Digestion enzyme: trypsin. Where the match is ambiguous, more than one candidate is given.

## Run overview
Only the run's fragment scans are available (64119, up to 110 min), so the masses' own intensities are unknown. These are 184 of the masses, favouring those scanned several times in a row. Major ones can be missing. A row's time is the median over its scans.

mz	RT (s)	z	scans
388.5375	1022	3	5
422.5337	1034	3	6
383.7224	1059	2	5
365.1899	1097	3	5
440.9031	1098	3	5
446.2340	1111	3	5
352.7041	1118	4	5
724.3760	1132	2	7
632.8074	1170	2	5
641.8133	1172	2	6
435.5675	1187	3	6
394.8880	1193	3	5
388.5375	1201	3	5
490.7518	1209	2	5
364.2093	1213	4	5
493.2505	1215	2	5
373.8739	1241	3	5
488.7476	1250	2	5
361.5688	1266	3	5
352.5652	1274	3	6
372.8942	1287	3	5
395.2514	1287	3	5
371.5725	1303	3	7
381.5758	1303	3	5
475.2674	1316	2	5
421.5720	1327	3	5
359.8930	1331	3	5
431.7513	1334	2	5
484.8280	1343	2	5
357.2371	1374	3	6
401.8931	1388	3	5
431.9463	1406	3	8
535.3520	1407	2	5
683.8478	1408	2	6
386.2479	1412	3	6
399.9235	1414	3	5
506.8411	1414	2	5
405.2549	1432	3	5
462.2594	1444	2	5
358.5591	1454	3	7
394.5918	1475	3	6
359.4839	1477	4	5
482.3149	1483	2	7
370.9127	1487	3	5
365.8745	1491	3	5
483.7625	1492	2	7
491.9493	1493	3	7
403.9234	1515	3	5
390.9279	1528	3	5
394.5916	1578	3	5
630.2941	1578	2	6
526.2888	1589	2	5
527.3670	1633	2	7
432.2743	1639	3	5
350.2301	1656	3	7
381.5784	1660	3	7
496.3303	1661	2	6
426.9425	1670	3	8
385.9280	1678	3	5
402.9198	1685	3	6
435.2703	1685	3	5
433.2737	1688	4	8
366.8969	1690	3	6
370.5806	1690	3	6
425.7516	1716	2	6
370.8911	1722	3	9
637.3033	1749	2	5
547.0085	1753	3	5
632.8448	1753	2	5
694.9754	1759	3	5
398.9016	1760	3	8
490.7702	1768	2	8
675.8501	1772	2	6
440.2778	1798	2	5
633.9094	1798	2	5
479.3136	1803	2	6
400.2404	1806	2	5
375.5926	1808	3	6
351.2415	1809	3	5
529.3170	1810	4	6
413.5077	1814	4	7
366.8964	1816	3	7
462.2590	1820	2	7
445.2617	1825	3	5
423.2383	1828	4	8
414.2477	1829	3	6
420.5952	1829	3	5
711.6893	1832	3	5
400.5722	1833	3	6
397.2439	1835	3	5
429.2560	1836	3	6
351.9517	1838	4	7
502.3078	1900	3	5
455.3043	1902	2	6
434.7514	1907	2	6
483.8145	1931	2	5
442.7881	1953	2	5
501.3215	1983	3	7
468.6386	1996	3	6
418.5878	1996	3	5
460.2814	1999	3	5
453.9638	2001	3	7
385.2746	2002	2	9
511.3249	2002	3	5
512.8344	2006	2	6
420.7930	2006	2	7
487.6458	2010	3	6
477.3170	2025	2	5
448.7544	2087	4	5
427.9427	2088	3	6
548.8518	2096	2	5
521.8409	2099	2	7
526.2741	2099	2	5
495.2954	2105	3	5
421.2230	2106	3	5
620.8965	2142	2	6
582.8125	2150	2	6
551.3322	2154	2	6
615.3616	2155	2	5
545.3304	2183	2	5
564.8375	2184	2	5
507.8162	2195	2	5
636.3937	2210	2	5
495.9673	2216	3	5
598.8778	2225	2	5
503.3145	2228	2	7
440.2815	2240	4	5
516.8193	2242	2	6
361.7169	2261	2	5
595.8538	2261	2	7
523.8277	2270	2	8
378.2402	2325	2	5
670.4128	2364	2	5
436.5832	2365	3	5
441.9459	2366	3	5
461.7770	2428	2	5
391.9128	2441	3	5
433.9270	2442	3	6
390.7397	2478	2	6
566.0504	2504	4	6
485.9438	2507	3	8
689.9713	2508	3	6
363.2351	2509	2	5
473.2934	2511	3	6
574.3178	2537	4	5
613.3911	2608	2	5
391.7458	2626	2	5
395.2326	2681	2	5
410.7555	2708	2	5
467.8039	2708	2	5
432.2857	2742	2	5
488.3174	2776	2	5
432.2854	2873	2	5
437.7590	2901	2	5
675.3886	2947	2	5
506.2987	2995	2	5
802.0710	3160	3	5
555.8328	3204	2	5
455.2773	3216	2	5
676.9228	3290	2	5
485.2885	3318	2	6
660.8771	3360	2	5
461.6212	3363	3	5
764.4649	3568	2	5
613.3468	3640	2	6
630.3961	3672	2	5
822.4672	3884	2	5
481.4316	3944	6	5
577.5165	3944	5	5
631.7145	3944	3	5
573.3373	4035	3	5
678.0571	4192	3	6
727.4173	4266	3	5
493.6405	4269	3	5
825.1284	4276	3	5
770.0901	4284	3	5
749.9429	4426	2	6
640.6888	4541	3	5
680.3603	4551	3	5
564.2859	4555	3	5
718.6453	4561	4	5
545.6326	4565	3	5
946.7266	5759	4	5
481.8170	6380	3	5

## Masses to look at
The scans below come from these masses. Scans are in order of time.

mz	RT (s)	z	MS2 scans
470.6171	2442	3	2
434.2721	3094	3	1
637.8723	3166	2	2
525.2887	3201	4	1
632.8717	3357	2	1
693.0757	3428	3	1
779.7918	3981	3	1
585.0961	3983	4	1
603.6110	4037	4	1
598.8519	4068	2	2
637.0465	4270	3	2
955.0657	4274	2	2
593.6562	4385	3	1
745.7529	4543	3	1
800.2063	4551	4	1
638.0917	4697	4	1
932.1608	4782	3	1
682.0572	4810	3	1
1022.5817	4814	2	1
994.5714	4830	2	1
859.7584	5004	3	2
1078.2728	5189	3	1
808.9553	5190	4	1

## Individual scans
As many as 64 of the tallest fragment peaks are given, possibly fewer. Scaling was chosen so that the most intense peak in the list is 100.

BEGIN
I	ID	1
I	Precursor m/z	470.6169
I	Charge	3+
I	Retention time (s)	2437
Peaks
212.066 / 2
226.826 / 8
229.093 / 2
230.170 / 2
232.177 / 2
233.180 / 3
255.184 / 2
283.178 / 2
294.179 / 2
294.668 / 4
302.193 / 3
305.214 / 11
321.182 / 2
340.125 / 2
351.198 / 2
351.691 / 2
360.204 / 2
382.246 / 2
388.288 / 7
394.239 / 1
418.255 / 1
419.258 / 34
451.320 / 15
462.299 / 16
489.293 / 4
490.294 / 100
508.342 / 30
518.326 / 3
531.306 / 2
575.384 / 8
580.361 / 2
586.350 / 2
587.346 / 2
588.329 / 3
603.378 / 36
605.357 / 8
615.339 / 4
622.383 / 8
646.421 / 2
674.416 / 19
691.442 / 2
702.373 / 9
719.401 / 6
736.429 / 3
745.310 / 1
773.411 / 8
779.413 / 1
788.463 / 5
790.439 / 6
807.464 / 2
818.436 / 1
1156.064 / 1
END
Interpretation: (tmtpro)-NALANNGK(tmtpro)
Confidence: very strong
Other candidates: none in contention
Annotated peaks:
b2	490.294
b3	603.378
b1	419.258
y2	508.342
b4	674.416
a2	462.299
y1	451.320
tag ion	305.214
y3	622.383
y3-NH3	605.357
a3	575.384
y4-NH3	719.401
y5-NH3	790.439
b5	788.463
y4	736.429
a4	646.421
y4-NH3(2+)	360.204
b3-NH3	586.350
internal-NN	229.093
y5	807.464

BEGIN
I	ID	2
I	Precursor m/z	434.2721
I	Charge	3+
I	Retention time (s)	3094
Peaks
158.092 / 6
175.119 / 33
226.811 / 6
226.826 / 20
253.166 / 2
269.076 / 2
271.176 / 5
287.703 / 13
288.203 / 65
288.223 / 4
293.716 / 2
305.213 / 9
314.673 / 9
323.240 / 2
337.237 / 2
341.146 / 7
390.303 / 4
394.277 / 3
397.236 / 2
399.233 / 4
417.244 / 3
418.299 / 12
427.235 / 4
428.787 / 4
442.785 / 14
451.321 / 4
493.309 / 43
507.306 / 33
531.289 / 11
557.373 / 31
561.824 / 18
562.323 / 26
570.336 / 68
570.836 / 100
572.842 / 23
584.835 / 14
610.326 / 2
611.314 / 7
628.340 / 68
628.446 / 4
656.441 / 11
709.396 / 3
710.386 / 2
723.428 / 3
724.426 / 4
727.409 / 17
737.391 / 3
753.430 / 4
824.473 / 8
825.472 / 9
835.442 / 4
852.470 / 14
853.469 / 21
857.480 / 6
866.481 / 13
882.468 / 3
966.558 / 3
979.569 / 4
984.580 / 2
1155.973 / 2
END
Interpretation: (tmtpro)-LRVPNEIR
Confidence: very strong
Other candidates: none in contention
Annotated peaks:
y5	628.340
y2	288.203
y1	175.119
b6(2+)	507.306
b2-NH3	557.373
y6	727.409
b5(2+)	442.785
b2(2+)	287.703
y7-NH3	866.481
b1	418.299
y4	531.289
b3-NH3	656.441
y5(2+)	314.673
tag ion	305.213
internal-PNE	341.146
y5-NH3	611.314
y1-NH3	158.092
y2-NH3	271.176
a1	390.303
y3-H2O	399.233
y3	417.244
y6-H2O	709.396
y5-H2O	610.326
y6-NH3	710.386
b3(2+)	337.237

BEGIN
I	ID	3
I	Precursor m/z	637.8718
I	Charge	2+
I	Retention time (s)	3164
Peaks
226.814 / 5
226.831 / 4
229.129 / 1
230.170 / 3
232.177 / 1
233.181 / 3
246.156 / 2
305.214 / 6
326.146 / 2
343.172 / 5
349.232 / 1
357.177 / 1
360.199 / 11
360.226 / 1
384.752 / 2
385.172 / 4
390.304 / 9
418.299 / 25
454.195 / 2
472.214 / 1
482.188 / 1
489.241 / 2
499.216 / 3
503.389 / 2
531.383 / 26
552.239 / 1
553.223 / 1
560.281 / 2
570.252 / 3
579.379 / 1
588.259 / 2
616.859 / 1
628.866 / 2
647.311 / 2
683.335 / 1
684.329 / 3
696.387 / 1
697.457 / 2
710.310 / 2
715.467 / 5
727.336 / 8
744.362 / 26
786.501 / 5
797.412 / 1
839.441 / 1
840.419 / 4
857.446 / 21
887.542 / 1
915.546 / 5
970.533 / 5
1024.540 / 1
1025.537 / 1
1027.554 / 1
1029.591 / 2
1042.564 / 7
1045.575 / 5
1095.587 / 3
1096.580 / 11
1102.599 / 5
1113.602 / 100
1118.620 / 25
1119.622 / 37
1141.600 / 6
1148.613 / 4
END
Interpretation: (tmtpro)-ILPSAENAR
Confidence: very strong
Other candidates: none in contention
Annotated peaks:
y7	744.362
b2	531.383
b1	418.299
y8	857.446
y3	360.199
a1	390.304
y7-NH3	727.336
tag ion	305.214
y3-NH3	343.172
b4	715.467
b6	915.546
b5	786.501
internal-PSAE	385.172
y8-NH3	840.419
internal-PSAENA	570.252
internal-PSAEN	499.216
prec-H2O(2+)	628.866
y2	246.156
y6	647.311
b7	1029.591
a2	503.389
y5	560.281
b4-H2O	697.457
y4	489.241
y4-NH3	472.214
y2-NH3	229.129
y8-H2O	839.441

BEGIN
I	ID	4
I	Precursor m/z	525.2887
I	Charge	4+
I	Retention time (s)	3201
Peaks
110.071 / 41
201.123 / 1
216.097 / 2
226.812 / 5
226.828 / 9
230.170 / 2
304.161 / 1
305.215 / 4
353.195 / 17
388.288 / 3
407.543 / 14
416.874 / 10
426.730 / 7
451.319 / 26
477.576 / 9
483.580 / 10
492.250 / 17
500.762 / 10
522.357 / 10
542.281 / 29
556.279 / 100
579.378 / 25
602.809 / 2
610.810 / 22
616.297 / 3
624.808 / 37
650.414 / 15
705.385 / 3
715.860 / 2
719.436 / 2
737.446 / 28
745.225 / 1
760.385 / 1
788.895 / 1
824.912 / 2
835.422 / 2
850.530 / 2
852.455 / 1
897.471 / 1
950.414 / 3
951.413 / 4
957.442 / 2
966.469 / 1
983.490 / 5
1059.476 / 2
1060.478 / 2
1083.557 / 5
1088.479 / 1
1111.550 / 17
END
Interpretation: (tmtpro)-REDFMQHISAGAK(tmtpro)
Confidence: very strong
Other candidates: none in contention
Annotated peaks:
b6(2+)	556.279
imm H	110.071
b7(2+)	624.808
y5	737.446
y1	451.319
y3	579.378
b5(2+)	492.250
b6	1111.550
b3(2+)	353.195
y4	650.414
y2	522.357
b9(3+)	483.580
b7(3+)	416.874
b4(2+)	426.730
b5	983.490
a6	1083.557
tag ion	305.215
b7-NH3(2+)	616.297
b3	705.385
b4-NH3	835.422
y6	850.530
y5-H2O	719.436
internal-SAG	216.097
b9-H2O(2+)	715.860
b10(2+)	760.385
b5-NH3	966.469
b11(2+)	788.895
internal-IS	201.123
b4	852.455

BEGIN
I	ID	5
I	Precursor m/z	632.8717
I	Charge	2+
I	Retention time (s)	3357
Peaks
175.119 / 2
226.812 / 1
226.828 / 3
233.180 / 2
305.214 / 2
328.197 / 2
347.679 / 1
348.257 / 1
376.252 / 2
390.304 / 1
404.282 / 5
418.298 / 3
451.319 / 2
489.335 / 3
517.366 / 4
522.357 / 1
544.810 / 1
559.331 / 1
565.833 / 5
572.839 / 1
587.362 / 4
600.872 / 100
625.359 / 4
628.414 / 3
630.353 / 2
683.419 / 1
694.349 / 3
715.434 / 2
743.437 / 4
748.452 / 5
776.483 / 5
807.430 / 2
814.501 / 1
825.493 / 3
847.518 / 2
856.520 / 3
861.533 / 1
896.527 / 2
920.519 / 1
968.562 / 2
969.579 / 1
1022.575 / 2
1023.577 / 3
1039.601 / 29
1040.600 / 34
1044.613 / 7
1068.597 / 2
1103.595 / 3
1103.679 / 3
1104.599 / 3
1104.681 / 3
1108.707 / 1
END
Interpretation: (tmtpro)-AGGM(ox)GLILGR
Confidence: strong
Other candidates: none in contention
Annotated peaks:
prec-CH4SO(2+)	600.872
b6-CH4SO	743.437
b7-CH4SO	856.520
y9-CH4SO	825.493
y6	628.414
b5	694.349
b1	376.252
b5-CH4SO	630.353
tag ion	305.214
b6	807.430
y1	175.119
y3-NH3	328.197
b7	920.519
a1	348.257

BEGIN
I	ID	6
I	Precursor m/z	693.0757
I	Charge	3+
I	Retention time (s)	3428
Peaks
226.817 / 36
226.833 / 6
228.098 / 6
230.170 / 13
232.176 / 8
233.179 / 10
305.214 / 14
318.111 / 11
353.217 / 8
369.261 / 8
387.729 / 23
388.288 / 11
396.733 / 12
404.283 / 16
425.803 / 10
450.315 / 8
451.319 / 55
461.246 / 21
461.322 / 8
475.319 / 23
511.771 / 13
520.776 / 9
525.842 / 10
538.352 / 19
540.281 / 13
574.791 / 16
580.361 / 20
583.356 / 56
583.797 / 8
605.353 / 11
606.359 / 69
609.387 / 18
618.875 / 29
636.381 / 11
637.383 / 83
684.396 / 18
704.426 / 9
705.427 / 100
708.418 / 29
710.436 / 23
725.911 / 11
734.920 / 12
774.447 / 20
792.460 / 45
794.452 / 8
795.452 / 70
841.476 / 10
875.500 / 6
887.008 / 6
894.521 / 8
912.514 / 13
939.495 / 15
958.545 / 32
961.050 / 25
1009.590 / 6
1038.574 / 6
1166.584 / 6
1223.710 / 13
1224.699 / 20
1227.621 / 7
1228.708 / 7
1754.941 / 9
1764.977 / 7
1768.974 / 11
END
Interpretation: (tmtpro)-K(tmtpro)LAEDAMTASK(tmtpro)
Confidence: very strong
Other candidates: none in contention
Annotated peaks:
b5(2+)	583.356
y1	451.319
b6(2+)	618.875
y4	710.436
y2	538.352
b7(2+)	684.396
y3	609.387
tag ion	305.214
y6	912.514
b8(2+)	734.920
internal-DAM	318.111
b8-H2O(2+)	725.911
y5	841.476
b4(2+)	525.842
b2(2+)	425.803
b3(2+)	461.322
b1(2+)	369.261
y9	1227.621
Likely co-fragmented peptide: (tmtpro)-VAMVSM(ox)TGSVSAGEK(tmtpro) (3+, m/z 693.38): b2 475.319, y2 580.361, b3 606.359, y3 637.383, b4 705.427, y4 708.418, b5 792.460, y5 795.452, y6 894.521, b6 939.495, y8 1038.574

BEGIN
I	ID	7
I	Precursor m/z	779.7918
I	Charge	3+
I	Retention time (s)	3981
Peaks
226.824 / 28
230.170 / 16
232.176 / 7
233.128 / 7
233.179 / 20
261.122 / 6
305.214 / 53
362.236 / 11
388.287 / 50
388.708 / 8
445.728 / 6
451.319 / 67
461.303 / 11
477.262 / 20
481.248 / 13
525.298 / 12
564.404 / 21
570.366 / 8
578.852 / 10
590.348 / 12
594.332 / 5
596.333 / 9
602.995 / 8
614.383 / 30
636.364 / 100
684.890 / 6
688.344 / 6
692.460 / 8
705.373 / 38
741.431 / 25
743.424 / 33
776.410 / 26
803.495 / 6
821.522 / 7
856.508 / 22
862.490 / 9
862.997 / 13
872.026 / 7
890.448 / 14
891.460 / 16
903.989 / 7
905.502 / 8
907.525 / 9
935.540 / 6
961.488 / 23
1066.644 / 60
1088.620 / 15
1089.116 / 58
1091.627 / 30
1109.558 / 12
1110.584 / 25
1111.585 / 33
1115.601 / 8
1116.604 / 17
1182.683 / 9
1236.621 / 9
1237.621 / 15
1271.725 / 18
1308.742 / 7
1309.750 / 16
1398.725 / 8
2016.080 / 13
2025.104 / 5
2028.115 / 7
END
Interpretation: (tmtpro)-GYAQK(tmtpro)DPLIEYK(tmtpro)
Confidence: very strong
Other candidates: none in contention
Annotated peaks:
b6(2+)	636.364
y1	451.319
y6	1066.644
tag ion	305.214
y3	743.424
y2	614.383
b8(2+)	741.431
y4	856.508
b6	1271.725
b10(2+) M+1	862.997
b2	525.298
b1	362.236
b5(2+)	578.852
b3	596.333
b10(2+)	862.490
b7(2+)	684.890
Likely co-fragmented peptide: (tmtpro)-GDIDANAFQHK(tmtpro)PYLDQQLK(tmtpro) (4+, m/z 779.19): b2 477.262, y2 564.404, b3 590.348, y3 692.460, b4 705.373, b5 776.410, b6 890.448, y5 935.540, b7 961.488, b9 1236.621, y8 1308.742

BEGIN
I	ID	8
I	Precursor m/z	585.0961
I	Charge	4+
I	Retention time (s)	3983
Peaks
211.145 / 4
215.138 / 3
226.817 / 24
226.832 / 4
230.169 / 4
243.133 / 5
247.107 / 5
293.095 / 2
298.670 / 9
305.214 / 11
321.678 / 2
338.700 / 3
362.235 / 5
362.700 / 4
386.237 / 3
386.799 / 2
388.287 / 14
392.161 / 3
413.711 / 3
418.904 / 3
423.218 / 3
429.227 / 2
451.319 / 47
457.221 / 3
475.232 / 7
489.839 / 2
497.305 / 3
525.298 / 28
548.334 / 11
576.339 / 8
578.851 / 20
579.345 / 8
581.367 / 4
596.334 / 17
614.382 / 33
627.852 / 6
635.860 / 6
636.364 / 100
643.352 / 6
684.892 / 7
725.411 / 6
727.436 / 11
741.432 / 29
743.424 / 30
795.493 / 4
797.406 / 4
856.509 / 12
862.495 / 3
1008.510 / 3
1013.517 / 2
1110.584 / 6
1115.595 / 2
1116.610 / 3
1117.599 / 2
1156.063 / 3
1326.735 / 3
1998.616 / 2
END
The same neutral mass as scan 7, at another charge and at about the same time. Shared peaks include that scan's b6(2+), b7(2+), b8(2+), b10(2+), y1, y2, y3 and y4.
Interpretation: (tmtpro)-GYAQK(tmtpro)DPLIEYK(tmtpro)
Confidence: very strong
Other candidates: none in contention
Annotated peaks:
b6(2+)	636.364
y1	451.319
y2	614.382
y3	743.424
b8(2+)	741.432
b2	525.298
b5(2+)	578.851
b3	596.334
y4	856.509
internal-K(tmtpro)D	548.334
tag ion	305.214
b7(2+)	684.892
b6-NH3(2+)	627.852
y3-H2O	725.411
b1	362.235
internal-IE	243.133
internal-PL	211.145
a2	497.305
internal-IE-CO	215.138
b10(2+)	862.495

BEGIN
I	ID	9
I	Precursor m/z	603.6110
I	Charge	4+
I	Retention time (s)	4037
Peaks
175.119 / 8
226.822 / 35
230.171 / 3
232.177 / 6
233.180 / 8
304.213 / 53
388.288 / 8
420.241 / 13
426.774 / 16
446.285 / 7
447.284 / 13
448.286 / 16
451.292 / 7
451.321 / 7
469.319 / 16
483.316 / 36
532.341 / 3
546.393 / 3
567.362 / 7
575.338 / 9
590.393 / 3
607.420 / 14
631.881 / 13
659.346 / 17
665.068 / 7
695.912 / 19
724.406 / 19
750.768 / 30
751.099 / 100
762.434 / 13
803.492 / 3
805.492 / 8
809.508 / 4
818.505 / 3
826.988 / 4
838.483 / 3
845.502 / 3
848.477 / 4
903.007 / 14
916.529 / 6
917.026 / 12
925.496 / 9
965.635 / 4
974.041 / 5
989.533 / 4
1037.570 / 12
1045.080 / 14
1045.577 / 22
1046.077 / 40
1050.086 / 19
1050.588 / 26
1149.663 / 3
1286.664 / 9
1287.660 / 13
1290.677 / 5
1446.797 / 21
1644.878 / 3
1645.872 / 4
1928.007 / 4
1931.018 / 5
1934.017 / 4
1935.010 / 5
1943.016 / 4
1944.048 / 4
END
Interpretation: (tmtpro)-DK(tmtpro)IPAEQWLDK(tmtpro)R
Confidence: very strong
Other candidates: none in contention
Annotated peaks:
y2(2+)	304.213
b3(2+)	483.316
y9	1446.797
b7(2+)	695.912
b2(2+)	426.774
b10(2+)	903.007
y2	607.420
b1	420.241
b6(2+)	631.881
y6(2+)	575.338
y1	175.119
b5(2+)	567.362
b3	965.635
y4-NH3	818.505
y6	1149.663
y2-NH3	590.393

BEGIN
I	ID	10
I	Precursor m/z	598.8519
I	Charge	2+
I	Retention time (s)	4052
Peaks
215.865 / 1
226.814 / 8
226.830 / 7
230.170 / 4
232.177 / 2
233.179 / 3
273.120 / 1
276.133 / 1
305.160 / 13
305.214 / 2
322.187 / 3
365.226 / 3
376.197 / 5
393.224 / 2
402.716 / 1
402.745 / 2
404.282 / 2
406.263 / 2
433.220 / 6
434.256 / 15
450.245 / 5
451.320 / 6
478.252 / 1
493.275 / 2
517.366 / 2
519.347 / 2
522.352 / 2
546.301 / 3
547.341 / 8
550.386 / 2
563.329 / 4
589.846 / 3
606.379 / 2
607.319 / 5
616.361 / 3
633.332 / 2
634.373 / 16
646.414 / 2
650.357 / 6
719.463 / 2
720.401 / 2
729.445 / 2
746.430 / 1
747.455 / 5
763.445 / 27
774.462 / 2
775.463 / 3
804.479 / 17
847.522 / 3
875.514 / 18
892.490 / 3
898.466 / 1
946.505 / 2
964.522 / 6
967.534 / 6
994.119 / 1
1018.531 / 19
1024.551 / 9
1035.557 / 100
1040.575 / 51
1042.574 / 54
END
Interpretation: (tmtpro)-EISIGAFR
Confidence: very strong
Other candidates: none in contention
Annotated peaks:
y7	763.445
b6	875.514
b5	804.479
b3	634.373
b1	434.256
y2-NH3	305.160
b2	547.341
y4-NH3	433.220
y6	650.357
y4	450.245
y3-NH3	376.197
b4	747.455
y5	563.329
a6	847.522
prec-H2O(2+)	589.846
y5-NH3	546.301
b3-H2O	616.361
y2	322.187
a2	519.347
a1	406.263
tag ion	305.214
y3	393.224
y6-NH3	633.332
a3	606.379
a4	719.463
b4-H2O	729.445
internal-GAF	276.133

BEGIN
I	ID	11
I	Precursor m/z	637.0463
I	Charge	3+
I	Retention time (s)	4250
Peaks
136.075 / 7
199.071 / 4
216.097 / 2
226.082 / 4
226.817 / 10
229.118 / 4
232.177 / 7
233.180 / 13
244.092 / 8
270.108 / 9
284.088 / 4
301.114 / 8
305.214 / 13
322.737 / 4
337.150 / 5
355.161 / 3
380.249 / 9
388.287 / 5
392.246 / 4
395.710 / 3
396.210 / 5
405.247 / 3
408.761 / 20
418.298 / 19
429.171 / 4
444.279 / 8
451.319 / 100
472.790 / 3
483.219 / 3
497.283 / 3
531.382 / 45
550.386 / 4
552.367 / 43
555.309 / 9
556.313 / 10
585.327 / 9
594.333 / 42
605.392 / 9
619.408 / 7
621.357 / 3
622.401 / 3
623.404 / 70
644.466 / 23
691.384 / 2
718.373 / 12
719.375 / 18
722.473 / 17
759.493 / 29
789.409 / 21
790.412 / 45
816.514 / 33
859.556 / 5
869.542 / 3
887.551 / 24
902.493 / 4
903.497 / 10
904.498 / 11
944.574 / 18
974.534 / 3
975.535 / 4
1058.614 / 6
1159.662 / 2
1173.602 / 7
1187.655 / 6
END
Interpretation: (tmtpro)-LILDGAGNEVATK(tmtpro)
Confidence: very strong
Other candidates: none in contention
Annotated peaks:
y1	451.319
y3	623.404
b2	531.382
y2	552.367
b5	816.514
b4	759.493
b6	887.551
b3	644.466
b1	418.298
b7	944.574
y4	722.473
tag ion	305.214
y3-H2O	605.392
internal-NE	244.092
internal-GNE	301.114
b8	1058.614
b9	1187.655
a6	859.556
internal-NE-H2O	226.082
internal-LD	229.118
b6-H2O	869.542
internal-NE-CO	216.097
a9	1159.662

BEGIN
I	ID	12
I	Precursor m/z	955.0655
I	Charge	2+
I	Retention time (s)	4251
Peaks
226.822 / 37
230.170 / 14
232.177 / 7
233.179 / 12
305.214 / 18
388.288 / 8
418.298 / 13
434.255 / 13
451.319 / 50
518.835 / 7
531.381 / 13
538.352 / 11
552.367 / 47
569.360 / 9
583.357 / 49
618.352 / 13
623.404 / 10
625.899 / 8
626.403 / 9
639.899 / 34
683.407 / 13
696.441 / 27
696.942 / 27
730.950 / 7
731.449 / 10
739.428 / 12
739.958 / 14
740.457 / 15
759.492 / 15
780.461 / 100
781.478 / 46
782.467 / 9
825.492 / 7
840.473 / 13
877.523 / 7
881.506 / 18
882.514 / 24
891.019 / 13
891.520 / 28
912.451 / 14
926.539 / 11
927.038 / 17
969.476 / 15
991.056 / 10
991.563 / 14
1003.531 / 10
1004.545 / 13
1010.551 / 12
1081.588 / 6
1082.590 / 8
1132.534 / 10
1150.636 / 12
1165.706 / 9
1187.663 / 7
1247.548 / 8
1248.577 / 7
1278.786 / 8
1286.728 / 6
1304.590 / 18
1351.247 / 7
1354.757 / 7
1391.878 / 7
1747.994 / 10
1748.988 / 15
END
The same neutral mass as scan 11, at another charge and at about the same time. Shared peaks include that scan's b1, b2, b4, b9, y1, y2 and y3.
Interpretation: (tmtpro)-LILDGAGNEVATK(tmtpro)
Confidence: very strong
Other candidates: none in contention
Annotated peaks:
y1	451.319
y2	552.367
tag ion	305.214
b4	759.492
b1	418.298
b2	531.381
y9	1150.636
y3	623.404
b9	1187.663
b10	1286.728
Likely co-fragmented peptide: (tmtpro)-EGK(tmtpro)LEILSTSNAETPMTK(tmtpro) (3+, m/z 954.54): y3 683.407, y4 780.461, y5 881.506, y6 1010.551, y7 1081.588, b5 1165.706, b6 1278.786, b7 1391.878

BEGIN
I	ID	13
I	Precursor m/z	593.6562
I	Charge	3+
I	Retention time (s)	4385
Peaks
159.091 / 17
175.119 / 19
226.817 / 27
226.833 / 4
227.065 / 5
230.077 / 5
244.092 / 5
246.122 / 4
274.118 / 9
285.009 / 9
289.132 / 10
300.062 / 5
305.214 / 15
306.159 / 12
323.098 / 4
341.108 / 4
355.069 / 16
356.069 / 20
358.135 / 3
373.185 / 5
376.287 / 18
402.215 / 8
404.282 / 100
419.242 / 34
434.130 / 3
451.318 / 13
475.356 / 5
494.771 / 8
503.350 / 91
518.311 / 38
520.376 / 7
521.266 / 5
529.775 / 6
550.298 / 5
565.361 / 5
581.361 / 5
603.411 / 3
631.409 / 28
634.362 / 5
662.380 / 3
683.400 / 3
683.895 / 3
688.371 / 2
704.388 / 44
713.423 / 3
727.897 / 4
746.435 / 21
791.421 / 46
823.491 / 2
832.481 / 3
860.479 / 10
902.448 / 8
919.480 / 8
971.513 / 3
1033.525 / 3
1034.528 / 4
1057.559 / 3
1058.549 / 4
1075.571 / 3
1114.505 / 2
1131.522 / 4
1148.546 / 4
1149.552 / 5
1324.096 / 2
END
Interpretation: (tmtpro)-VVQDNQSWVLMR
Confidence: very strong
Other candidates: none in contention
Annotated peaks:
b1	404.282
b2	503.350
y6	791.421
y5	704.388
y4	518.311
y3	419.242
b3	631.409
b4	746.435
y1	175.119
a1	376.287
imm W	159.091
tag ion	305.214
y2	306.159
y2-NH3	289.132
b5	860.479
internal-SW	274.118
y7-NH3	902.448
y3-NH3	402.215
y7	919.480
a2	475.356
internal-DN	230.077
internal-QD	244.092
internal-SWV	373.185
y9 M+1	1149.552
y9-NH3	1131.522
y8 M+1	1034.528
y9	1148.546
internal-SW-CO	246.122
b7-NH3	1058.549
b7-H2O	1057.559
y8	1033.525
internal-QDN	358.135
b6-NH3	971.513
a3	603.411
b7	1075.571
a5	832.481

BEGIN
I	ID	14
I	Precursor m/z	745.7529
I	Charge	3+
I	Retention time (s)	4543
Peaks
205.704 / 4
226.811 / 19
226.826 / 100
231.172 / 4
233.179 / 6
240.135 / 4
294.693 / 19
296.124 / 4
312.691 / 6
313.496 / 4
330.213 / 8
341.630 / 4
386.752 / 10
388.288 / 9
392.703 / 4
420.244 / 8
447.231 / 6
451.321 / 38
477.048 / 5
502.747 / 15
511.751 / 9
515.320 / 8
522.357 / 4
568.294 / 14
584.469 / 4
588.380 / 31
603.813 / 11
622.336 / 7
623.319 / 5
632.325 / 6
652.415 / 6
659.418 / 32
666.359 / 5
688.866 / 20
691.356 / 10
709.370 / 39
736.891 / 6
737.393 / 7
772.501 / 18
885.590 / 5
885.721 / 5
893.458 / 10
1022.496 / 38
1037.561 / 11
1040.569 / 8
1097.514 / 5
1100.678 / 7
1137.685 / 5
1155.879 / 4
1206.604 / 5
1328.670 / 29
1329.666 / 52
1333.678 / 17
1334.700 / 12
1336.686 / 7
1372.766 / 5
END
Interpretation: (tmtpro)-DTTSPSEIAGSILAHK(tmtpro)
Confidence: very strong
Other candidates: none in contention
Annotated peaks:
b4	709.370
y1	451.321
b7	1022.496
y3	659.418
y2	588.380
y2(2+)	294.693
y4	772.501
b6	893.458
b4-H2O	691.356
y4(2+)	386.752
b1	420.244
y3(2+)	330.213
y7(2+)	515.320
y8	1100.678
b3	622.336
y5	885.590

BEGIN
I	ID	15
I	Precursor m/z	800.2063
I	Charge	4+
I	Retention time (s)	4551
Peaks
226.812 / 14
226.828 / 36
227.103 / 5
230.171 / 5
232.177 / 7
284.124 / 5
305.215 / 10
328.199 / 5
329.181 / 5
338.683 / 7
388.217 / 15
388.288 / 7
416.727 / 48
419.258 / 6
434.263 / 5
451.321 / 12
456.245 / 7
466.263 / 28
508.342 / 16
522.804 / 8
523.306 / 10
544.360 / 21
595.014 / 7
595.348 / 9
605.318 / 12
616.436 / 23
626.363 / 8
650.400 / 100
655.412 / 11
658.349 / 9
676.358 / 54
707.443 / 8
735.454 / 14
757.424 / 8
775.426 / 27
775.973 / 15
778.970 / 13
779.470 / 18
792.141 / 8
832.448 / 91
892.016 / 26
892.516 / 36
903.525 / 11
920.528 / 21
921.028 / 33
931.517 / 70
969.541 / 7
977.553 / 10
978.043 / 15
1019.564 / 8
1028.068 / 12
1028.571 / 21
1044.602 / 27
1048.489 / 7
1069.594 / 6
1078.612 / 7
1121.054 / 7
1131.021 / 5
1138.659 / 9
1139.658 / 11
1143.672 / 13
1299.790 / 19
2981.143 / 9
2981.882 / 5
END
Interpretation: (tmtpro)-NEGAVGVIVTNGPESGLPDK(tmtpro)FGK(tmtpro)
Confidence: very strong
Other candidates: none in contention
Annotated peaks:
y6(2+)	650.400
b6	832.448
b7	931.517
b4	676.358
y11(2+) M+1	892.516
y12(2+) M+1	921.028
b5	775.426
b8	1044.602
y11(2+)	892.016
y14(2+) M+1	1028.571
y4(2+)	544.360
y12(2+)	920.528
y6	1299.790
y9(2+) M+1	779.470
y2	508.342
y8(2+)	735.454
y9(2+)	778.970
b9	1143.672
y14(2+)	1028.068
b3	605.318
y1	451.321
y3	655.412
a7	903.525
y13(2+)	977.553
tag ion	305.215
y11(3+) M+1	595.348
b4-H2O	658.349
b5-H2O	757.424
y14-NH3(2+)	1019.564
y11(3+)	595.014
b1	419.258
internal-GPE	284.124
internal-PE	227.103

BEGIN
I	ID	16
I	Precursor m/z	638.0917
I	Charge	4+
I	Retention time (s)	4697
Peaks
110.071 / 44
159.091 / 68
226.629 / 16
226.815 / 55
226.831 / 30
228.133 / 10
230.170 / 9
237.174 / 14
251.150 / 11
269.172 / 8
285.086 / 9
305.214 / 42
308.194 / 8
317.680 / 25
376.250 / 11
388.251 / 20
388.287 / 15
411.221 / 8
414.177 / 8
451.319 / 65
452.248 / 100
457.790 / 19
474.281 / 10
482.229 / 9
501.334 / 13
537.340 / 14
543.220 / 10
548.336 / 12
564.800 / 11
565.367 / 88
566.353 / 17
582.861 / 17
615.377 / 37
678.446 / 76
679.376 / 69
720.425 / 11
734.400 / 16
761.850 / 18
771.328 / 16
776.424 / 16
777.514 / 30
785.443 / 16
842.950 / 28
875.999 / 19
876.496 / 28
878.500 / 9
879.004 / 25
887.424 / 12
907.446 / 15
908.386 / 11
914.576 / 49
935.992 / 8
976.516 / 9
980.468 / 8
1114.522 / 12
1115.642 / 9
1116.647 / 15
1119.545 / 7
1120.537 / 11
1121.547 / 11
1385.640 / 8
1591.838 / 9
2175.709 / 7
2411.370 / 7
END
Interpretation: (tmtpro)-M(ox)INWDEFEHIHVINK(tmtpro)
Confidence: very strong
Other candidates: none in contention
Annotated peaks:
b1	452.248
y2	565.367
y3	678.446
b3	679.376
imm W	159.091
y1	451.319
y5	914.576
imm H	110.071
tag ion	305.214
b3-CH4SO	615.377
y4	777.514
y11(2+)	842.950
y5(2+)	457.790
b9(2+)	761.850
y7(2+)	582.861
y10(2+)	785.443
a2	537.340
b2-CH4SO	501.334
y2-NH3	548.336
internal-HI	251.150
internal-IN	228.133
internal-EFEH	543.220
b8	1385.640
y12(2+)	935.992
internal-FEH	414.177

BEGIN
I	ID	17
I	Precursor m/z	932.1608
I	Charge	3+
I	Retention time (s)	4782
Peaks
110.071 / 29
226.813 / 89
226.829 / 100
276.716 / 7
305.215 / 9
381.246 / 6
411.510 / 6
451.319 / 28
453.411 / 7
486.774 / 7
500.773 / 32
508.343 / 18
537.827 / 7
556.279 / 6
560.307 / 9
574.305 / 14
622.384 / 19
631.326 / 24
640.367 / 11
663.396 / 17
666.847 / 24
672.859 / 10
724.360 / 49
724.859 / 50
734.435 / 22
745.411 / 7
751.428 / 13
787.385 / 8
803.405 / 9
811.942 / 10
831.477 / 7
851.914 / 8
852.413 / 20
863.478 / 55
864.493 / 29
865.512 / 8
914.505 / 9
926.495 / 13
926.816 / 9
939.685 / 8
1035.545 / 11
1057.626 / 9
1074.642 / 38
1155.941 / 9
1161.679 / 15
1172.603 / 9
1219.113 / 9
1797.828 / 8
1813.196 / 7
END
Interpretation: (tmtpro)-SGTLAEHFNADWSPILENGK(tmtpro)
Confidence: very strong
Other candidates: none in contention
Annotated peaks:
b6	863.478
b11(2+) M+1	724.859
b11(2+)	724.360
y7	1074.642
b7(2+)	500.773
imm H	110.071
y1	451.319
b10(2+)	666.847
b9(2+)	631.326
b5	734.435
y3	622.384
y2	508.343
b4	663.396
y8	1161.679
b8(2+)	574.305
y4	751.428
y7-NH3	1057.626
tag ion	305.215
b13-H2O(2+)	851.914
y7(2+)	537.827

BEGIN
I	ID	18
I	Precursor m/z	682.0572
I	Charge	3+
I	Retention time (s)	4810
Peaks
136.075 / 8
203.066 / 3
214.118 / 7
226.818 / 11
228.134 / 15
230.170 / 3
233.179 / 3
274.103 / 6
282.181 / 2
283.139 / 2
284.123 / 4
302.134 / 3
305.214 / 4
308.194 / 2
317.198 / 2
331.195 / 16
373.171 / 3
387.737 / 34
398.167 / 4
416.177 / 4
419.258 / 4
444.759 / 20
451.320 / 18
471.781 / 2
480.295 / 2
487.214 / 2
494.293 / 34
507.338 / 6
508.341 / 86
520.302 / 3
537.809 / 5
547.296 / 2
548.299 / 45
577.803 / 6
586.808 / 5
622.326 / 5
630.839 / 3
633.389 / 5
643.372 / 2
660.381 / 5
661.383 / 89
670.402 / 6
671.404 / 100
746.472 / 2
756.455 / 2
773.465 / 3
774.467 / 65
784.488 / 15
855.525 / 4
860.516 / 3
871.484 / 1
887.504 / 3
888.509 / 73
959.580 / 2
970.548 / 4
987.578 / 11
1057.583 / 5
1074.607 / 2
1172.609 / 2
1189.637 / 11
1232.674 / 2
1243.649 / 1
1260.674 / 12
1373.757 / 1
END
Interpretation: (tmtpro)-NEILNVSDAIYGK(tmtpro)
Confidence: very strong
Other candidates: none in contention
Annotated peaks:
y3	671.404
b3	661.383
y2	508.341
b5	888.509
b4	774.467
b2	548.299
y1	451.320
y4	784.488
internal-LN	228.134
b9	1260.674
b6	987.578
b8	1189.637
imm Y	136.075
internal-NV	214.118
internal-SDA	274.103
a3	633.389
y7	1057.583
internal-NVSD	416.177
b1	419.258
y5	855.525
tag ion	305.214
internal-VSD-H2O	284.123
y6	970.548
a5	860.516
internal-VSD	302.134
a2	520.302
internal-SD	203.066
internal-VSDA	373.171
b3-H2O	643.372
a4	746.472
b4-H2O	756.455
b7	1074.607
b8-NH3	1172.609
a6	959.580
a9	1232.674
b5-NH3	871.484
b10	1373.757
b9-NH3	1243.649

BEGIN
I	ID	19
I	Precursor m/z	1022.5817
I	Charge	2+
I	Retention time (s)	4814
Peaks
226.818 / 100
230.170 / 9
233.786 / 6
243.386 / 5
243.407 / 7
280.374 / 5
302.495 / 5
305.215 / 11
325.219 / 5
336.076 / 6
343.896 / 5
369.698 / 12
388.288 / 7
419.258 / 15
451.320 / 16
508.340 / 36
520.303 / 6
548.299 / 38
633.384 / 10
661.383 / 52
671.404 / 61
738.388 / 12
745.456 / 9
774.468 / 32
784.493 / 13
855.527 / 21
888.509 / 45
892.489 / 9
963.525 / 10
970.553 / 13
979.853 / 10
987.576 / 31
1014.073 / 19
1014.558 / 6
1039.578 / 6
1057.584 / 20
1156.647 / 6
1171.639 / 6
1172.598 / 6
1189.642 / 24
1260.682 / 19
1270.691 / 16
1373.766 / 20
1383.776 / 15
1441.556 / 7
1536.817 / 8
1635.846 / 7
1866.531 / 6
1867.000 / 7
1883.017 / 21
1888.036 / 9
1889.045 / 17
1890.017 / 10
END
The same neutral mass as scan 18, in a different charge state and at about the same time. The peaks in common include scan 18's b10, y1, y2, y3, y4, y5, y6 and y7.
Interpretation: (tmtpro)-NEILNVSDAIYGK(tmtpro)
Confidence: very strong
Other candidates: none in contention
Annotated peaks:
y3	671.404
b3	661.383
b5	888.509
b2	548.299
y2	508.340
b4	774.468
b6	987.576
b8	1189.642
y5	855.527
y7	1057.584
b10	1373.766
prec-NH3(2+)	1014.073
b9	1260.682
y1	451.320
y9	1270.691
y10	1383.776
b1	419.258
y4	784.493
y6	970.553
tag ion	305.215
a3	633.384
b11	1536.817
a2	520.303
y8	1156.647
b8-H2O	1171.639
y7-H2O	1039.578
b8-NH3	1172.598

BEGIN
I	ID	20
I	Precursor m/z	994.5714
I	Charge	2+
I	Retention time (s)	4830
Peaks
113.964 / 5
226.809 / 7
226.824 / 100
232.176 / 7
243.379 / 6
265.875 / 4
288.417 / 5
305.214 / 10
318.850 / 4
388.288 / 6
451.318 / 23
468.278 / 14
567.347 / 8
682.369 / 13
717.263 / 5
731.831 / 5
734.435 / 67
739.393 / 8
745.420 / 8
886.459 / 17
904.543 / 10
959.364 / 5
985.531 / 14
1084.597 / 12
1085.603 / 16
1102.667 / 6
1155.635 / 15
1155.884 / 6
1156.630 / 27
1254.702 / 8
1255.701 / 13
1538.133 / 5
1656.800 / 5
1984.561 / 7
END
Interpretation: (tmtpro)-YVDGFVVAVPADK(tmtpro)
Confidence: very strong
Other candidates: none in contention
Annotated peaks:
y4	734.435
y1	451.318
b5	886.459
b7 M+1	1085.603
b8	1155.635
b6	985.531
b1	468.278
b3	682.369
b7	1084.597
tag ion	305.214
y6	904.543
b2	567.347
b4	739.393
b9	1254.702
y8	1102.667

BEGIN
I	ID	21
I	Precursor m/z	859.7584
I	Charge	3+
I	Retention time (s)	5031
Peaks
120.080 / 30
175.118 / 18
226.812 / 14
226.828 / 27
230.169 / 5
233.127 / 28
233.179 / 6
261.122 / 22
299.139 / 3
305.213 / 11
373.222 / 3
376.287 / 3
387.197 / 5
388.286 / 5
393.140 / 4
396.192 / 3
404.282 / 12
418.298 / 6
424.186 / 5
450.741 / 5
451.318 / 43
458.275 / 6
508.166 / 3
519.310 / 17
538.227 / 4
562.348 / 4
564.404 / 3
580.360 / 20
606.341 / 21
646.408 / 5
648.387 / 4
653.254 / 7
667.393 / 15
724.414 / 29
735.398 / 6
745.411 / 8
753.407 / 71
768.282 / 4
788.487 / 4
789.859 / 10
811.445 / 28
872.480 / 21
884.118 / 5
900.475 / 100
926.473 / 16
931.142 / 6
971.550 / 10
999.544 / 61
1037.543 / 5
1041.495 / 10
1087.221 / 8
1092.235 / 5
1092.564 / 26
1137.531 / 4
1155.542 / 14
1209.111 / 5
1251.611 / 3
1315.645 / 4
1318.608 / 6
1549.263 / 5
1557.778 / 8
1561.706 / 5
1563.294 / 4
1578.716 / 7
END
Interpretation: (tmtpro)-VN(deam)SFFVPYYNDDSGSEK(tmtpro)
Confidence: very strong
Other candidates: none in contention
Annotated peaks:
b5	900.475
b4	753.407
b6	999.544
y1	451.318
imm F	120.080
y4	724.414
internal-PY-CO	233.127
y5	811.445
internal-PY	261.122
b3	606.341
a5	872.480
y2	580.360
b2	519.310
y6	926.473
y3	667.393
y8	1155.542
b1	404.282
tag ion	305.213
y7	1041.495
y11(2+)	789.859
a6	971.550
internal-PYYND	653.254
y11	1578.716
y9	1318.608
b4-H2O	735.398
internal-PYY	424.186
y11-NH3	1561.706
internal-PYYNDD	768.282
y2-H2O	562.348
internal-PYYN	538.227
internal-YND	393.140
y8-H2O	1137.531
internal-YNDD	508.166
a1	376.287

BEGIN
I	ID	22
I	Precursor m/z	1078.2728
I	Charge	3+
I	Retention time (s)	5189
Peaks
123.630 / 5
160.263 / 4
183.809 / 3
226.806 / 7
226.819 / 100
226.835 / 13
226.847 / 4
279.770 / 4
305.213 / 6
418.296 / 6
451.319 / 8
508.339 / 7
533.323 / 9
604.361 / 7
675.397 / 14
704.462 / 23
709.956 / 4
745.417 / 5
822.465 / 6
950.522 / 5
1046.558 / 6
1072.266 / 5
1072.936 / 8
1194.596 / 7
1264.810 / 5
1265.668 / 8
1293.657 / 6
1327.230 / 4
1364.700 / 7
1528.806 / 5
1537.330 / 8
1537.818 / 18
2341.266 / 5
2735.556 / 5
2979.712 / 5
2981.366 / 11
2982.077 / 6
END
Interpretation: (tmtpro)-IDAAFQDEVAASEGFLK(tmtpro)QPVGK(tmtpro)
Confidence: very strong
Other candidates: none in contention
Annotated peaks:
y4	704.462
b4	675.397
b2	533.323
a9	1265.668
y1	451.319
b10	1364.700
b3	604.361
y2	508.339
b8	1194.596
b9	1293.657
tag ion	305.213
b5	822.465
b1	418.296
b6	950.522
prec-H2O(3+)	1072.266
y6	1264.810

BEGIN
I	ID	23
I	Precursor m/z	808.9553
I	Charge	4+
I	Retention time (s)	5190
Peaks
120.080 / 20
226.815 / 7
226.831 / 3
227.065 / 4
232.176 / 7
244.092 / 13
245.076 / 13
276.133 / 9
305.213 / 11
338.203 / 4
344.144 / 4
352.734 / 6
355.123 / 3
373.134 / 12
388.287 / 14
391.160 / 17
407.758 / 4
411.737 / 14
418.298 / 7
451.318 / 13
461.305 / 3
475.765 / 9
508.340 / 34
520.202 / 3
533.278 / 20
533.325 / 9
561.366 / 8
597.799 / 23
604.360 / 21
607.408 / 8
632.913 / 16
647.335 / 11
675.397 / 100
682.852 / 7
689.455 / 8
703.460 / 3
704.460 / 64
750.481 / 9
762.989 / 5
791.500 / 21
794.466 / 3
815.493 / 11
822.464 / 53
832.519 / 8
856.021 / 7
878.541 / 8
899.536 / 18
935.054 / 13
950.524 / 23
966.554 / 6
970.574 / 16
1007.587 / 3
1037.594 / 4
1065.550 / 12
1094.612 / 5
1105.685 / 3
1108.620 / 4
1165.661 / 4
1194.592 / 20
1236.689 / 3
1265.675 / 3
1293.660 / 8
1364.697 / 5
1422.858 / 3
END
The same neutral mass as scan 22, in a different charge state and at about the same time. The peaks in common include scan 22's b5, b6, b8, b9, b10, y1, y2 and y4.
Interpretation: (tmtpro)-IDAAFQDEVAASEGFLK(tmtpro)QPVGK(tmtpro)
Confidence: very strong
Other candidates: none in contention
Annotated peaks:
b4	675.397
y4	704.460
b5	822.464
y2	508.340
b6	950.524
y9(2+)	791.500
b3	604.360
imm F	120.080
b8	1194.592
y11(2+)	899.536
internal-FQD	391.160
y6(2+)	632.913
y13(2+)	970.574
y12(2+)	935.054
internal-DE	245.076
y1	451.318
internal-QD	244.092
internal-QDE	373.134
b7	1065.550
tag ion	305.213
y5-NH3	815.493
internal-FQ	276.133
b2	533.325
internal-GFLK(tmtpro)	750.481
y5	832.519
internal-K(tmtpro)Q	561.366
y7(2+)	689.455
b9	1293.660
y3	607.408
y10(2+)	856.021
b1	418.298
y4(2+)	352.734
y8(2+)	762.989
b10	1364.697
internal-DE-H2O	227.065
internal-DEV	344.144
internal-QDE-H2O	355.123
a5	794.466
internal-FQDE	520.202

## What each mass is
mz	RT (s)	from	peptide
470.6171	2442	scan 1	(tmtpro)-NALANNGK(tmtpro)
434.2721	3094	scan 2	(tmtpro)-LRVPNEIR
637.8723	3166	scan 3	(tmtpro)-ILPSAENAR
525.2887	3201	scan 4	(tmtpro)-REDFMQHISAGAK(tmtpro)
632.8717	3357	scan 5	(tmtpro)-AGGM(ox)GLILGR
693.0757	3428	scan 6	(tmtpro)-K(tmtpro)LAEDAMTASK(tmtpro)
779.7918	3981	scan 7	(tmtpro)-GYAQK(tmtpro)DPLIEYK(tmtpro)
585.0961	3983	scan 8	(tmtpro)-GYAQK(tmtpro)DPLIEYK(tmtpro)
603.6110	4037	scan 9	(tmtpro)-DK(tmtpro)IPAEQWLDK(tmtpro)R
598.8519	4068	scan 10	(tmtpro)-EISIGAFR
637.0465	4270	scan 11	(tmtpro)-LILDGAGNEVATK(tmtpro)
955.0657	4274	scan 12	(tmtpro)-LILDGAGNEVATK(tmtpro)
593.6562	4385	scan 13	(tmtpro)-VVQDNQSWVLMR
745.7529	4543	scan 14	(tmtpro)-DTTSPSEIAGSILAHK(tmtpro)
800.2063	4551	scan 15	(tmtpro)-NEGAVGVIVTNGPESGLPDK(tmtpro)FGK(tmtpro)
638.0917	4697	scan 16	(tmtpro)-M(ox)INWDEFEHIHVINK(tmtpro)
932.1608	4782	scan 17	(tmtpro)-SGTLAEHFNADWSPILENGK(tmtpro)
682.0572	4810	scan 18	(tmtpro)-NEILNVSDAIYGK(tmtpro)
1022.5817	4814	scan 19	(tmtpro)-NEILNVSDAIYGK(tmtpro)
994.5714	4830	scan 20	(tmtpro)-YVDGFVVAVPADK(tmtpro)
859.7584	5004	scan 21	(tmtpro)-VN(deam)SFFVPYYNDDSGSEK(tmtpro)
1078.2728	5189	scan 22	(tmtpro)-IDAAFQDEVAASEGFLK(tmtpro)QPVGK(tmtpro)
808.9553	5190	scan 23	(tmtpro)-IDAAFQDEVAASEGFLK(tmtpro)QPVGK(tmtpro)